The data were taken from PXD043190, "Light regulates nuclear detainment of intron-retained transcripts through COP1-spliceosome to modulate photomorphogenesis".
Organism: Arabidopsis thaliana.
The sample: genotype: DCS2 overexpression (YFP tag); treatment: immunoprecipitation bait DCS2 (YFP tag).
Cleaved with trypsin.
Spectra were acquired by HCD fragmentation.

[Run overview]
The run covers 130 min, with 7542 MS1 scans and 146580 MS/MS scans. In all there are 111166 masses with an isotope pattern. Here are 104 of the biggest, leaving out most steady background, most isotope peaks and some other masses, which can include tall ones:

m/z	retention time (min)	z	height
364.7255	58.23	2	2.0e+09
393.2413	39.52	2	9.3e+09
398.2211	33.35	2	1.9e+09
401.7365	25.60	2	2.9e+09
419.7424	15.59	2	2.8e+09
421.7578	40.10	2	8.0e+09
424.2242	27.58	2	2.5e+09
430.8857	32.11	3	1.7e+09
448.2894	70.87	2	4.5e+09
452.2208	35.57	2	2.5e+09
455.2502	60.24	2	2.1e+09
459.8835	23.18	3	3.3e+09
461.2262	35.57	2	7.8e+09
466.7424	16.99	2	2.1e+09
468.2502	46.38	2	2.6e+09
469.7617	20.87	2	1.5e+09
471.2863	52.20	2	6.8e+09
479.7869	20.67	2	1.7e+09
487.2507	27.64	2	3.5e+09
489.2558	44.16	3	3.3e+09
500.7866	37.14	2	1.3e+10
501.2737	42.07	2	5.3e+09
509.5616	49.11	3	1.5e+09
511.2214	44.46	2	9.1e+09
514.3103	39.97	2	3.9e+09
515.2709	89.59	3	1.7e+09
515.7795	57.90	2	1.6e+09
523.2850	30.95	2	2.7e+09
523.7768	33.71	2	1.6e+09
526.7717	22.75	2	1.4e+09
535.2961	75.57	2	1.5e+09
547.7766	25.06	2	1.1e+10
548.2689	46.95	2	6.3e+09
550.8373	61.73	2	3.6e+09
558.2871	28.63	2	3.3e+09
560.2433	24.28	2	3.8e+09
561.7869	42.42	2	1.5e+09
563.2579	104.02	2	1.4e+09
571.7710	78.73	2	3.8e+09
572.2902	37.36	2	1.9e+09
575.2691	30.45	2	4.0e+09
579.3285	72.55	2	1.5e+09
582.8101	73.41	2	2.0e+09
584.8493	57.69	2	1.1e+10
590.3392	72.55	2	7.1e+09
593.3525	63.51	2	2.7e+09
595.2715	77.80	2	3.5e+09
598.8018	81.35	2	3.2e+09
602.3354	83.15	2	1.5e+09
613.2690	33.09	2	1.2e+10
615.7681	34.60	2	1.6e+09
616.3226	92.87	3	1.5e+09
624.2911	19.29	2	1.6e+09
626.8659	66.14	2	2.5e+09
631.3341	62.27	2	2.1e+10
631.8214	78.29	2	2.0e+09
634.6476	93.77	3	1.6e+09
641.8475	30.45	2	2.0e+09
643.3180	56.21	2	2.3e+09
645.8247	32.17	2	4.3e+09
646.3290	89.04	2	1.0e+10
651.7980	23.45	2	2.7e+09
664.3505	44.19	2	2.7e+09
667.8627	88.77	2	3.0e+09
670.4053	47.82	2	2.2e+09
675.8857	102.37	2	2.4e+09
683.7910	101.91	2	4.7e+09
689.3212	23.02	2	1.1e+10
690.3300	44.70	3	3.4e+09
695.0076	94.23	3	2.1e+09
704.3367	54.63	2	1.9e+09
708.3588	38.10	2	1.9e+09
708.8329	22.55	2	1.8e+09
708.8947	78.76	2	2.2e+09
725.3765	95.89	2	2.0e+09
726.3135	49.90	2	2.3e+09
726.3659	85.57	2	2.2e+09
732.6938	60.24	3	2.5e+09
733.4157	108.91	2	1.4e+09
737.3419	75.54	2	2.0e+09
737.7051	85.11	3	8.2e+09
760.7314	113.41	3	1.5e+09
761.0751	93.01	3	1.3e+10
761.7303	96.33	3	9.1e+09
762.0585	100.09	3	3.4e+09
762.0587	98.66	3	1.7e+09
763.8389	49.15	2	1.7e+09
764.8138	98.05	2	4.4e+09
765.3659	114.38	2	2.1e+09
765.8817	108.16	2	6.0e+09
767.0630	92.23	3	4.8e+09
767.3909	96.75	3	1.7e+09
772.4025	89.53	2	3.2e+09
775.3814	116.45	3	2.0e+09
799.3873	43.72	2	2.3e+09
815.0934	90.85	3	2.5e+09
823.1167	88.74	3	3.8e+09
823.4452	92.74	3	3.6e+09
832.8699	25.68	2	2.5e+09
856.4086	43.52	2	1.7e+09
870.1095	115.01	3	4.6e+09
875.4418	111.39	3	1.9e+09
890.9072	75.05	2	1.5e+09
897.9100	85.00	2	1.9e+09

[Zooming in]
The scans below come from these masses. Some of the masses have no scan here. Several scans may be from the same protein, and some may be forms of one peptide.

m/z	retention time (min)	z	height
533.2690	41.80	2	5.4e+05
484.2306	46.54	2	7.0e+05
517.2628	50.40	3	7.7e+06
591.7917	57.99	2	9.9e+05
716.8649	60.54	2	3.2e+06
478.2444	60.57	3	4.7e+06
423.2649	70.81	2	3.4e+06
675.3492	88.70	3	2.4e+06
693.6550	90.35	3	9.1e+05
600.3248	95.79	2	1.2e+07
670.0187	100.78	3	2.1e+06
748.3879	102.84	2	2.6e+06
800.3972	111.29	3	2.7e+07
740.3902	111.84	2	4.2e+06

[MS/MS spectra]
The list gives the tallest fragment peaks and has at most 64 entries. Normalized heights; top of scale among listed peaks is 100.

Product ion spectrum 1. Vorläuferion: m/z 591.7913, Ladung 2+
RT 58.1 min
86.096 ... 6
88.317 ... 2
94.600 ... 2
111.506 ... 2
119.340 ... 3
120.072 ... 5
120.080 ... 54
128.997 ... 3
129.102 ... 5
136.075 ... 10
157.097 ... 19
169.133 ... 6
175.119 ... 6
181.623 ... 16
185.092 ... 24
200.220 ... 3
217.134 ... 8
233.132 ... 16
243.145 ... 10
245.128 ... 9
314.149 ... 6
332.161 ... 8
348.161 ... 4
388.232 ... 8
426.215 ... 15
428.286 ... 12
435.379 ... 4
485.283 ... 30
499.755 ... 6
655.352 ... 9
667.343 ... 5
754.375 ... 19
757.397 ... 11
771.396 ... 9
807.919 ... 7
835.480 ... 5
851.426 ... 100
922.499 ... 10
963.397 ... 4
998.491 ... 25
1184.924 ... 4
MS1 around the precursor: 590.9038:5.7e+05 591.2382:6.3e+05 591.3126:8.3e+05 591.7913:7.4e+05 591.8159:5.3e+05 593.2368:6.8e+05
Best hit: SPFPSSEIYR
Probability correct: 99%
From: Probable alpha,alpha-trehalose-phosphate synthase [UDP-forming] 7 (TPS7, Q9LMI0) (or a close relative)
Peak assignments: imm(L/I) 86.096 | imm(F) 120.080 | imm(Y) 136.075 | a2 157.097 | y1 175.119 | b2 185.092 | PF-28 internal 217.134 | PF internal 245.128 | b3-18 314.149 | b3 332.161 | y7(2+) 426.215 | y8(2+) 499.755 | y5 667.343 | y6 754.375 | y7 851.426 | y8 998.491

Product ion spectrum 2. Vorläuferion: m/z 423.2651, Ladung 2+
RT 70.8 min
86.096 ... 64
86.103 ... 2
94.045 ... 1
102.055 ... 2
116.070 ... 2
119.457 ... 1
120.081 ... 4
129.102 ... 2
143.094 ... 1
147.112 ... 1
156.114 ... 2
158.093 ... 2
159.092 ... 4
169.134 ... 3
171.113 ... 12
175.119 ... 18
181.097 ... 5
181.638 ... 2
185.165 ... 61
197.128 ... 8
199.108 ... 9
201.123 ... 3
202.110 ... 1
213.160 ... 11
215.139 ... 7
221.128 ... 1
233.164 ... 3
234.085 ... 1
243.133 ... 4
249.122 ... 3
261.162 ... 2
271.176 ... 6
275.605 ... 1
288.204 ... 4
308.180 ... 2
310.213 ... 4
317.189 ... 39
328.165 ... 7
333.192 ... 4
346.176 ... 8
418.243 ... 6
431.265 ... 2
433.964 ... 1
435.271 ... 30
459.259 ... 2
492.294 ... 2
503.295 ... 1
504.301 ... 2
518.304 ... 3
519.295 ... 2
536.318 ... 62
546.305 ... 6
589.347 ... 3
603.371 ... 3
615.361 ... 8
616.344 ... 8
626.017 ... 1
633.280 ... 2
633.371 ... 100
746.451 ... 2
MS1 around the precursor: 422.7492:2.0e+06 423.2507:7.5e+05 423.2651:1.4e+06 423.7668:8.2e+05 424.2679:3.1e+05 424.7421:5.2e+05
Best hit: VLPTFLR
Probability correct: 99%
From: Probable alpha,alpha-trehalose-phosphate synthase [UDP-forming] 7 (TPS7, Q9LMI0) (or a close relative)
Peak assignments: imm(L/I) 86.096 | imm(F) 120.081 | y1-17 158.093 | PT-28 internal 171.113 | y1 175.119 | PT-18 internal 181.097 | a2 185.165 | PT internal 199.108 | b2 213.160 | TF-28 internal 221.128 | FL-28 internal 233.164 | TF internal 249.122 | FL internal 261.162 | y2-17 271.176 | y2 288.204 | y5-18(2+) 308.180 | b3 310.213 | y5(2+) 317.189 | PTF-18 internal 328.165 | PTF internal 346.176 | y3-17 418.243 | y3 435.271 | LPTF internal 459.259 | y4-18 518.304 | y4-17 519.295 | y4 536.318 | y5-18 615.361 | y5-17 616.344 | y5 633.371 | y6 746.451

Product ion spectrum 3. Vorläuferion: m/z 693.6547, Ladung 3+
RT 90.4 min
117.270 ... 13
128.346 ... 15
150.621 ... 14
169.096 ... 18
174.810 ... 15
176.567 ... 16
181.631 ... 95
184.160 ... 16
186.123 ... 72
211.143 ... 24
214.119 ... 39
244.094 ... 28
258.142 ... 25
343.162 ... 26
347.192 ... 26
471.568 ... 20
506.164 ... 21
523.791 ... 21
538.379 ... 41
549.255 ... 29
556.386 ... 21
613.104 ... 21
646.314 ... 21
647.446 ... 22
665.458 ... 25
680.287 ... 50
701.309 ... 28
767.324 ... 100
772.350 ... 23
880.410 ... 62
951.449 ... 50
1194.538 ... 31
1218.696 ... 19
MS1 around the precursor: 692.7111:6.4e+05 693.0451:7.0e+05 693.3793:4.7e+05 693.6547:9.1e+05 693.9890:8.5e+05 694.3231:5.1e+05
Best hit: NVEATGEALNEALSMSDAEK
Probability correct: 99%
From: Probable alpha,alpha-trehalose-phosphate synthase [UDP-forming] 7 (TPS7, Q9LMI0)
Peak assignments: a2 186.123 | b2 214.119 | NE internal 244.094 | y2-18 258.142 | b3 343.162 | y3 347.192 | y5 549.255 | y6 680.287 | b7 701.309 | y7 767.324 | b8 772.350 | y8 880.410 | y9 951.449 | y11 1194.538

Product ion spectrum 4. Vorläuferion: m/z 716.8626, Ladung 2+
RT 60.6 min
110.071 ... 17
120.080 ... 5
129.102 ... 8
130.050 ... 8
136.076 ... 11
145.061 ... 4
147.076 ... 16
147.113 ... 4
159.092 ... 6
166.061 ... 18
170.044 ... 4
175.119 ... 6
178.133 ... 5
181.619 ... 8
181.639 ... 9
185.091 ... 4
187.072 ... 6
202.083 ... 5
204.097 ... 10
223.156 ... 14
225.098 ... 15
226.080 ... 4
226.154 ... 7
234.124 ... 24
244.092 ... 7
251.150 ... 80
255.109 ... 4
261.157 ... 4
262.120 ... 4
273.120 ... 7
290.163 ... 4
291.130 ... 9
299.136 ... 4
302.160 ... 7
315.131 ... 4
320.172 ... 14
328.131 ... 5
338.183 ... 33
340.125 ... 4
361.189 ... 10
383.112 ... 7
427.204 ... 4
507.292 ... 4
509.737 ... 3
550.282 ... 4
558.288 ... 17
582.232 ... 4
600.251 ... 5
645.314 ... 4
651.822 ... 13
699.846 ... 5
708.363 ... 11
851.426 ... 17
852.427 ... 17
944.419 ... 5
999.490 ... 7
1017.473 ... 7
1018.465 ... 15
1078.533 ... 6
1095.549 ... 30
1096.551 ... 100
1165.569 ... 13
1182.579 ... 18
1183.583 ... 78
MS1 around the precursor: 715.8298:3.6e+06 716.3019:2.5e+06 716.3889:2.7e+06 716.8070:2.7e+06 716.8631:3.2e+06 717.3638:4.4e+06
Best hit: LHSPFPSSEIYR
Probability correct: 75%
Other possibilities: something unlisted [25%]
From: Probable alpha,alpha-trehalose-phosphate synthase [UDP-forming] 7 (TPS7, Q9LMI0) (or a close relative), if the peptide is right
Peak assignments: imm(H) 110.071 | imm(F) 120.080 | imm(Y) 136.076 | y1 175.119 | a2 223.156 | b2 251.150 | b3-18 320.172 | b3 338.183 | y7 851.426 | y7 13C 852.427 | b10 1095.549 | y10 1182.579

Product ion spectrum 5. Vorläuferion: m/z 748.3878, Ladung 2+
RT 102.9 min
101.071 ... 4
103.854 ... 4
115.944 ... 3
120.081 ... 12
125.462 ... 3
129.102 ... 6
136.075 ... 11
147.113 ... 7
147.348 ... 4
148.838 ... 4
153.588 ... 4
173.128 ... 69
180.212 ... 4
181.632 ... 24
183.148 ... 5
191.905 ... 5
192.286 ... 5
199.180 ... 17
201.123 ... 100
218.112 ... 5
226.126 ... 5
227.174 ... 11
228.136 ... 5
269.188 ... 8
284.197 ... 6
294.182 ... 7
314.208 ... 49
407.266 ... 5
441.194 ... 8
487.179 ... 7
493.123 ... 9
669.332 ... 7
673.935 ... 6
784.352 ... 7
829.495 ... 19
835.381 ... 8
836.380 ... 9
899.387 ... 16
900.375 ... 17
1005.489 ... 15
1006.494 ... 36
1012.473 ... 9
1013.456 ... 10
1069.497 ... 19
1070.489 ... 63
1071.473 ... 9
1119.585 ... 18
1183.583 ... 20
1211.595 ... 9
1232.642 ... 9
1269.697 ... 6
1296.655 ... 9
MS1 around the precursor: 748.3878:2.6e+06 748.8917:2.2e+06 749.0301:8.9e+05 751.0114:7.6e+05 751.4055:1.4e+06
Best hit: TVLLGIDDM[+15.9949]DIFK
Probability correct: 99%
From: Probable alpha,alpha-trehalose-phosphate synthase [UDP-forming] 7 (TPS7, Q9LMI0)
Peak assignments: imm(F) 120.081 | y1-18 129.102 | y1 147.113 | a2 173.128 | LL-28 internal 199.180 | b2 201.123 | LL internal 227.174 | LLG internal 284.197 | y2 294.182 | b3 314.208 | y3 407.266 | y7-18(2+) 441.194 | DDM[+15.9949]D internal 493.123 | y5 669.332 | y6 784.352 | y7-64 835.381 | y7 899.387 | y9-64 1005.489 | y8 1012.473 | y9 1069.497

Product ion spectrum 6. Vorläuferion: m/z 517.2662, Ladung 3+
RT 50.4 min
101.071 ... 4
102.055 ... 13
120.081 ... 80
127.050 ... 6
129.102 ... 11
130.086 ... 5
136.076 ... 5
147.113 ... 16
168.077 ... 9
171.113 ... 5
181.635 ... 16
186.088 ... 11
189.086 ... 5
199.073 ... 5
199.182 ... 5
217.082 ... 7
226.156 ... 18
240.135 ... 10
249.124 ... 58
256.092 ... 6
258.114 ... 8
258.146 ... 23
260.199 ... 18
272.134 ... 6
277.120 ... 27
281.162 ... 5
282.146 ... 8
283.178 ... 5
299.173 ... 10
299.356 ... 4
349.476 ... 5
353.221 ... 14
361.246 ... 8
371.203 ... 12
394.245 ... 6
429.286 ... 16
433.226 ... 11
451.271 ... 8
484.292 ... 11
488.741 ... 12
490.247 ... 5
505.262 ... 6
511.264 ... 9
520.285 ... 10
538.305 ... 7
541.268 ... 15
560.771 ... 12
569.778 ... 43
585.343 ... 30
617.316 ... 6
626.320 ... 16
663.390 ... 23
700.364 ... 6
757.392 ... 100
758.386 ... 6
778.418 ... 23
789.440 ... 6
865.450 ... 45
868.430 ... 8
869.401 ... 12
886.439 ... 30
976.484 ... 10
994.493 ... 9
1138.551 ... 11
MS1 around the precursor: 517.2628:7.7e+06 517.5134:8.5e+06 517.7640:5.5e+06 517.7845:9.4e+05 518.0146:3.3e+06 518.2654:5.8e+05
Best hit: QGLLGSESDFSGPKK
Probability correct: 99%
From: Probable alpha,alpha-trehalose-phosphate synthase [UDP-forming] 7 (TPS7, Q9LMI0)
Peak assignments: a1 101.071 | imm(E) 102.055 | imm(F) 120.081 | y1-18 129.102 | y1-17 130.086 | y1 147.113 | b2-18 168.077 | GL internal 171.113 | b2 186.088 | SE-18 internal 199.073 | SE internal 217.082 | PK internal 226.156 | LGS-18 internal 240.135 | LGS internal 258.146 | b3-18 281.162 | b3-17 282.146 | GPK internal 283.178 | b3 299.173 | b4-18 394.245 | y4 429.286 | y8(2+) 433.226 | b5-18 451.271 | y9-18(2+) 488.741 | prec-18(3+) 511.264 | b6-18 538.305 | y10(2+) 541.268 | y11-18(2+) 560.771 | y11(2+) 569.778 | y12-18(2+) 617.316 | y12(2+) 626.320 | y6 663.390 | y7 778.418 | y8 865.450 | b9-18 869.401 | y9-18 976.484 | y9 994.493 | y11 1138.551

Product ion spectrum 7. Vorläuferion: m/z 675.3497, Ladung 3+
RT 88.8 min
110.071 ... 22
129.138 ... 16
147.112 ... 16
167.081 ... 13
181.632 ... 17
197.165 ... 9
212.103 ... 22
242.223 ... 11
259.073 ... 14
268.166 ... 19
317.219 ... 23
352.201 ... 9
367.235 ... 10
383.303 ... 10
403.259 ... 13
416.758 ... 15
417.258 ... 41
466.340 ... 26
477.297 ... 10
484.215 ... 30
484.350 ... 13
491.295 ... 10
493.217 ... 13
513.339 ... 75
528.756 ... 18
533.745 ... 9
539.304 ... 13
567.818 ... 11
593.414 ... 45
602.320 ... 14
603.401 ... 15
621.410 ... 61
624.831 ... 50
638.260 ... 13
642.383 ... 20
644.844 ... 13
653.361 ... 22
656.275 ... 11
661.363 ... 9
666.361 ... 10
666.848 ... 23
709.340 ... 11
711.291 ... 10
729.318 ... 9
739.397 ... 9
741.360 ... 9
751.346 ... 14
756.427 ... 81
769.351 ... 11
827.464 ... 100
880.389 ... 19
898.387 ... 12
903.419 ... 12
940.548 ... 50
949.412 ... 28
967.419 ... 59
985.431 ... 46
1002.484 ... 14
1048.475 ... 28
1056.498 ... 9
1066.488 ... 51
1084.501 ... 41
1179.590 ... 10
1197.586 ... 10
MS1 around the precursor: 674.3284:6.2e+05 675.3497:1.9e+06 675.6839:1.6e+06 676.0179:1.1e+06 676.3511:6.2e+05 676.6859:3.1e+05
Best hit: EM[+15.9949]LEHLESVLANEPVAVK
Probability correct: 99%
From: Probable alpha,alpha-trehalose-phosphate synthase [UDP-forming] 7 (TPS7, Q9LMI0)
Peak assignments: imm(H) 110.071 | y1 147.112 | b2-18 259.073 | PVA internal 268.166 | y3 317.219 | PVAV internal 367.235 | b8-18(2+) 484.215 | b8(2+) 493.217 | y5 513.339 | b9-18(2+) 533.745 | b5-18 638.260 | y6 642.383 | b5 656.275 | y7-17 739.397 | a6 741.360 | b6-18 751.346 | y7 756.427 | b6 769.351 | y8 827.464 | b7-18 880.389 | y9 940.548 | b8-18 967.419 | b8 985.431 | a9 1056.498 | b9-18 1066.488 | b9 1084.501 | b10 1197.586

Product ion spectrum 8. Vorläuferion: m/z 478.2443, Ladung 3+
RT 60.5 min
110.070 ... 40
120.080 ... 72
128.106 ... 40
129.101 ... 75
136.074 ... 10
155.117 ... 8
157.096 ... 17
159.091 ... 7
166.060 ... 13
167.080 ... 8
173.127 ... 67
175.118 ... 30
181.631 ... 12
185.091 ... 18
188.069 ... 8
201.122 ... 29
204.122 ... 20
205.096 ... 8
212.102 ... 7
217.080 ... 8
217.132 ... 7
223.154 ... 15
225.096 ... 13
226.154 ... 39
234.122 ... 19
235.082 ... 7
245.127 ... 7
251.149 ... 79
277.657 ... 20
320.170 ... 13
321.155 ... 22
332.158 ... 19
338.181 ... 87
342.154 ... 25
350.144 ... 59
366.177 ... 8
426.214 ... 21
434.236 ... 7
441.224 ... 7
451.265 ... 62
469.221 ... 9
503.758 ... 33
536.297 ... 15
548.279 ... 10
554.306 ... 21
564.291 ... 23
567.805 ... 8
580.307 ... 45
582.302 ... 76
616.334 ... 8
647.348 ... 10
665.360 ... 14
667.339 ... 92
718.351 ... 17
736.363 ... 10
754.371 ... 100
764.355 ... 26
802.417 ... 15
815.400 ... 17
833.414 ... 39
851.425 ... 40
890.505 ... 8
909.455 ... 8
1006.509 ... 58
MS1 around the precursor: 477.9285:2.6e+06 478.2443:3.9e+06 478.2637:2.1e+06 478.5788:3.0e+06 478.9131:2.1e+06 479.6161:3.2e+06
Against scan 1, the neutral mass is about 250.14 Da heavier. The peaks in common include that scan's y1, y5, y6, y7 and y7(2+). Shifted by that mass: scan 1's b3 to 582.302 (b5 here).
Best hit: LHSPFPSSEIYR
Probability correct: 99%
From: Probable alpha,alpha-trehalose-phosphate synthase [UDP-forming] 7 (TPS7, Q9LMI0) (or a close relative)
Peak assignments: imm(H) 110.070 | imm(F) 120.080 | imm(Y) 136.074 | SP-28 internal 157.096 | SP-18 internal 167.080 | y1 175.118 | SP internal 185.091 | SE internal 217.080 | PF-28 internal 217.132 | a2 223.154 | HS internal 225.096 | PF internal 245.127 | b2 251.149 | b3-18 320.170 | y2-17 321.155 | SPF internal 332.158 | b3 338.181 | y7(2+) 426.214 | y3-17 434.236 | y3 451.265 | HSPF internal 469.221 | b10(2+) 548.279 | a5 554.306 | b5-18 564.291 | y4 580.307 | b5 582.302 | y5 667.339 | y6-18 736.363 | y6 754.371 | y7-18 833.414 | y7 851.425

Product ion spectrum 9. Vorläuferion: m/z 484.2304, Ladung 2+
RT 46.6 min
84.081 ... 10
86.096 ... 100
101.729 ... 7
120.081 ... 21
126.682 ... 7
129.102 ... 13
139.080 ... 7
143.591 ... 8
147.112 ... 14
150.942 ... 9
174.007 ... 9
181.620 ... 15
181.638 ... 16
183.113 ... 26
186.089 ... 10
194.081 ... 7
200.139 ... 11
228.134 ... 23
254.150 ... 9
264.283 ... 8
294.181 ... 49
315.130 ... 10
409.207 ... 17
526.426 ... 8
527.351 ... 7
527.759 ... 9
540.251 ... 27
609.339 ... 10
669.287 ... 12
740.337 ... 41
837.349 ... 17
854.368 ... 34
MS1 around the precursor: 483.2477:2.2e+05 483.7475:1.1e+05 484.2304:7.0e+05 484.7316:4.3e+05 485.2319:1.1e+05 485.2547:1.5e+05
Best hit: LNAEMDFK
Probability correct: 99%
From: Geranylgeranyl transferase type-2 subunit alpha 1 (RGTA1, Q8VYB7)
Peak assignments: imm(K-17) 84.081 | imm(L/I) 86.096 | imm(F) 120.081 | y1-18 129.102 | y1 147.112 | NA internal 186.089 | a2 200.139 | b2 228.134 | y2 294.181 | NAE internal 315.130 | y3 409.207 | y4 540.251 | y5 669.287 | y6 740.337 | y7-17 837.349 | y7 854.368

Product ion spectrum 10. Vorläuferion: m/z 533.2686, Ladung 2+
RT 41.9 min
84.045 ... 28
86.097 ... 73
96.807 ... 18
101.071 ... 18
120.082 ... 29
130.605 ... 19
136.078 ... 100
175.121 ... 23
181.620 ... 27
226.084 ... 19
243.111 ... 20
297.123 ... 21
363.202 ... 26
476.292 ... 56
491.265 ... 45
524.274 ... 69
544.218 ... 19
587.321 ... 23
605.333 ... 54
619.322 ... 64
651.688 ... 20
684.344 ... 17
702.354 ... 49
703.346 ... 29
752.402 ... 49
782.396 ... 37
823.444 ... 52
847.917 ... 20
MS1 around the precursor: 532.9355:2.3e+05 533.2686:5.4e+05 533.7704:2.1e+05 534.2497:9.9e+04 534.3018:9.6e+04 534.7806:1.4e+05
Best hit: QNAFELSTR
Probability correct: 99%
From: PH domain-containing protein (At5g05710, A0A654FYT3)
Peak assignments: imm(E-18) 84.045 | imm(L/I) 86.097 | a1 101.071 | imm(F) 120.082 | y1 175.121 | b2-17 226.084 | b2 243.111 | b3-17 297.123 | y3 363.202 | y4 476.292 | prec-18(2+) 524.274 | y5-18 587.321 | y5 605.333 | b6 703.346 | y6 752.402 | y7 823.444

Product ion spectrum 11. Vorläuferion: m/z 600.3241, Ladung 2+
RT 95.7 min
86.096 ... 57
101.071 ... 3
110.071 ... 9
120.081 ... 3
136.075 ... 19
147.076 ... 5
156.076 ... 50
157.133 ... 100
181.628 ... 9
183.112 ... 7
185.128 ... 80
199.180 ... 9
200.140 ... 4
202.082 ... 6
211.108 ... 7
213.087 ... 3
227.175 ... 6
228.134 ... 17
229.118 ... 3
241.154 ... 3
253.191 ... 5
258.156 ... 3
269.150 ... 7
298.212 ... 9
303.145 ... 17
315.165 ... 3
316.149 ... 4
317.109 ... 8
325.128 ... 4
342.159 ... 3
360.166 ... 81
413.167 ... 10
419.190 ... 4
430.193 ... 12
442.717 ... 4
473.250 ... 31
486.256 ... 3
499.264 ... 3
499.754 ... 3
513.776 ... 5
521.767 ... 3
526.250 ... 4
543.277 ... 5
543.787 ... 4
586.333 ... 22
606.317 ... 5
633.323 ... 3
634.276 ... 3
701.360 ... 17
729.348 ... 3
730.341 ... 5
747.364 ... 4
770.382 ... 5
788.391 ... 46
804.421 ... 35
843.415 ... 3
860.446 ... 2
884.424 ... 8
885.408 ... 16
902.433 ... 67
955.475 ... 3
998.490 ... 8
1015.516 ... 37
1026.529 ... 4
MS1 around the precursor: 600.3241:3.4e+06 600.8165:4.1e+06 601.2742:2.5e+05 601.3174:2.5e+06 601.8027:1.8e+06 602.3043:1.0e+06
Best hit: ALLNSDLIGFH
Probability correct: 99%
From: Probable alpha,alpha-trehalose-phosphate synthase [UDP-forming] 7 (TPS7, Q9LMI0) (or a close relative)
Peak assignments: imm(L/I) 86.096 | imm(H) 110.071 | imm(F) 120.081 | y1 156.076 | a2 157.133 | b2 185.128 | LL-28 internal 199.180 | LN-28 internal 200.140 | NS internal 202.082 | LL internal 227.175 | LN internal 228.134 | DL internal 229.118 | b3 298.212 | y2 303.145 | LNS internal 315.165 | SDL internal 316.149 | NSD internal 317.109 | y3 360.166 | LNSD internal 430.193 | y8-18(2+) 442.717 | y4 473.250 | y9-17(2+) 499.754 | y5 586.333 | y6 701.360 | y7-18 770.382 | y7 788.391 | y8-18 884.424 | y8-17 885.408 | y8 902.433 | y9-17 998.490 | y9 1015.516

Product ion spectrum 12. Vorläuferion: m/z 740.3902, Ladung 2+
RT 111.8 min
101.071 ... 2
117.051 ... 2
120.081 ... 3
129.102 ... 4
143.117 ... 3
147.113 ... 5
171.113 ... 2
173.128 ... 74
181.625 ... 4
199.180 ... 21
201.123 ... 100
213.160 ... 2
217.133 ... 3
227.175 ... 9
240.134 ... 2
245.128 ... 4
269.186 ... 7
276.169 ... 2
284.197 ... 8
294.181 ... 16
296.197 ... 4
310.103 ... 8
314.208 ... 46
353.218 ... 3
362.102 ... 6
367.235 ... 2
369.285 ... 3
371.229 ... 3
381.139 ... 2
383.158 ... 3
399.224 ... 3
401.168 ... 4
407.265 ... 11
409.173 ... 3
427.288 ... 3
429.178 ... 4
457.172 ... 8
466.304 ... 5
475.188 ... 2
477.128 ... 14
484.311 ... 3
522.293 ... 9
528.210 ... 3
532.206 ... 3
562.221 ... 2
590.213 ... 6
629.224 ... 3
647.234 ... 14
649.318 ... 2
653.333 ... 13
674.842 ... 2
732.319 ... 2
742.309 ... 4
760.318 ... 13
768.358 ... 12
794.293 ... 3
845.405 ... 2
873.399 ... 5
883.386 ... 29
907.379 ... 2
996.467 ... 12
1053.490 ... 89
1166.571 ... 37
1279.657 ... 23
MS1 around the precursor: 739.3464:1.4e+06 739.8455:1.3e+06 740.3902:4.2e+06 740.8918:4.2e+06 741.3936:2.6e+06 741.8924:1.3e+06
Against scan 5, this peptide measures about 16.00 Da lighter. Shared peaks include scan 5's b2, b3, y1, y2 and y3. Moved by the same mass: scan 5's y5 to 653.333, y6 to 768.358, y7 to 883.386, y8 to 996.467, y9 to 1053.490.
Best hit: TVLLGIDDMDIFK
Probability correct: 99%
From: Probable alpha,alpha-trehalose-phosphate synthase [UDP-forming] 7 (TPS7, Q9LMI0)
Peak assignments: imm(F) 120.081 | y1-18 129.102 | LG-28 internal 143.117 | y1 147.113 | LG internal 171.113 | a2 173.128 | LL-28 internal 199.180 | b2 201.123 | VL internal 213.160 | LL internal 227.175 | y2-18 276.169 | LLG internal 284.197 | y2 294.181 | b3-18 296.197 | b3 314.208 | DDM internal 362.102 | LGID internal 399.224 | GIDD internal 401.168 | y3 407.265 | b4 427.288 | b5-18 466.304 | IDDM internal 475.188 | DDMD internal 477.128 | b5 484.311 | y4 522.293 | y5 653.333 | y6 768.358 | y7 883.386 | y8 996.467 | y9 1053.490 | y10 1166.571 | y11 1279.657

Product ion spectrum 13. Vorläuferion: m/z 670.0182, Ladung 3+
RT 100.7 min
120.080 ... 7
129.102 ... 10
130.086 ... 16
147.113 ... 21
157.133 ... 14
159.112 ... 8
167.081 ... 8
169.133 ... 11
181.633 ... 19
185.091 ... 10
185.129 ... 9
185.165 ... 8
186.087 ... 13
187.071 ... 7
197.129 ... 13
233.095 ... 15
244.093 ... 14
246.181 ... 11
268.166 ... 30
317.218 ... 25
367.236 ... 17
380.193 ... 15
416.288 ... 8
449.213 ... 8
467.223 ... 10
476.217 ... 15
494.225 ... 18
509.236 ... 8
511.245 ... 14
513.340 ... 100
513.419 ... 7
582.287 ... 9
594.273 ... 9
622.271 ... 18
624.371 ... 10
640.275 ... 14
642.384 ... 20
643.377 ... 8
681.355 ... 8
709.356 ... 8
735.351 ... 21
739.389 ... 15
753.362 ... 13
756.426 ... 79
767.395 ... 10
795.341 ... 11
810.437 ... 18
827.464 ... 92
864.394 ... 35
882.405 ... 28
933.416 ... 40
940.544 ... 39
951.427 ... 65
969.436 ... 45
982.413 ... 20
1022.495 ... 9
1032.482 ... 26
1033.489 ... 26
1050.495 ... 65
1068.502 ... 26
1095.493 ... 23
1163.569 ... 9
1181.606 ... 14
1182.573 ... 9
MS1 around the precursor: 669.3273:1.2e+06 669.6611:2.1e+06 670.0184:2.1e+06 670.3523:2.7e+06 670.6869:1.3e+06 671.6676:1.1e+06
Compared with scan 7, the neutral mass is about 15.99 Da lighter. The peaks in common include scan 7's y1, y3, y5, y6, y7, y8 and y9. Shifted by that mass: scan 7's b5 to 640.275, b6 to 753.362, b8 to 969.436, b9 to 1068.502.
Best hit: EMLEHLESVLANEPVAVK
Probability correct: 99%
From: Probable alpha,alpha-trehalose-phosphate synthase [UDP-forming] 7 (TPS7, Q9LMI0)
Peak assignments: y1-18 129.102 | y1-17 130.086 | y1 147.113 | LA-28 internal 157.133 | y3(2+) 159.112 | PV-28 internal 169.133 | LA internal 185.129 | AN internal 186.087 | PV internal 197.129 | a2 233.095 | NE internal 244.093 | y2 246.181 | PVA internal 268.166 | y3 317.218 | PVAV internal 367.236 | LEH internal 380.193 | y4 416.288 | HLES internal 467.223 | b8-18(2+) 476.217 | EHLE internal 509.236 | y5 513.340 | b10-18(2+) 582.287 | b5-18 622.271 | y6-18 624.371 | b5 640.275 | y6 642.384 | b6-18 735.351 | b6 753.362 | y7 756.426 | y8-17 810.437 | y8 827.464 | b7-18 864.394 | b7 882.405 | y9 940.544 | b8-18 951.427 | b8 969.436 | b9-18 1050.495 | b9 1068.502 | b10-18 1163.569

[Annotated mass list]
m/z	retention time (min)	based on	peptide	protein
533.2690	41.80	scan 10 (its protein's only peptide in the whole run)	QNAFELSTR	PH domain-containing protein (A0A654FYT3) (rests on one peptide)
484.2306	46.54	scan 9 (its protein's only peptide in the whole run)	LNAEMDFK	RGTA1 (rests on one peptide)
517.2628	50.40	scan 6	QGLLGSESDFSGPKK	TPS7
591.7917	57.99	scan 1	SPFPSSEIYR	TPS7 (or a close relative)
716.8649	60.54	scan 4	LHSPFPSSEIYR (uncertain)	TPS7 (or a close relative), if the peptide is right
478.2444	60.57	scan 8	LHSPFPSSEIYR	TPS7 (or a close relative)
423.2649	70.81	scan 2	VLPTFLR	TPS7 (or a close relative)
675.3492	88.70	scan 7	EM[+15.9949]LEHLESVLANEPVAVK	TPS7
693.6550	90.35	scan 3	NVEATGEALNEALSMSDAEK	TPS7
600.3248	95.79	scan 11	ALLNSDLIGFH	TPS7 (or a close relative)
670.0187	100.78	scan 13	EMLEHLESVLANEPVAVK	TPS7
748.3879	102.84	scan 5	TVLLGIDDM[+15.9949]DIFK	TPS7
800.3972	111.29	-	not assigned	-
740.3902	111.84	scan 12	TVLLGIDDMDIFK	TPS7

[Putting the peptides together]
- Scans 1, 2, 3, 5, 6, 7, 8, 11, 12 and 13: 8 peptides of Probable alpha,alpha-trehalose-phosphate synthase [UDP-forming] 7 (TPS7, Q9LMI0). These scans cover residues 209-215, 227-238, 249-259, 333-345, 453-467, 492-511 and 720-737 of its 851 residues. 4 of the peptides could also come from a close relative. Scan 4 may belong here too.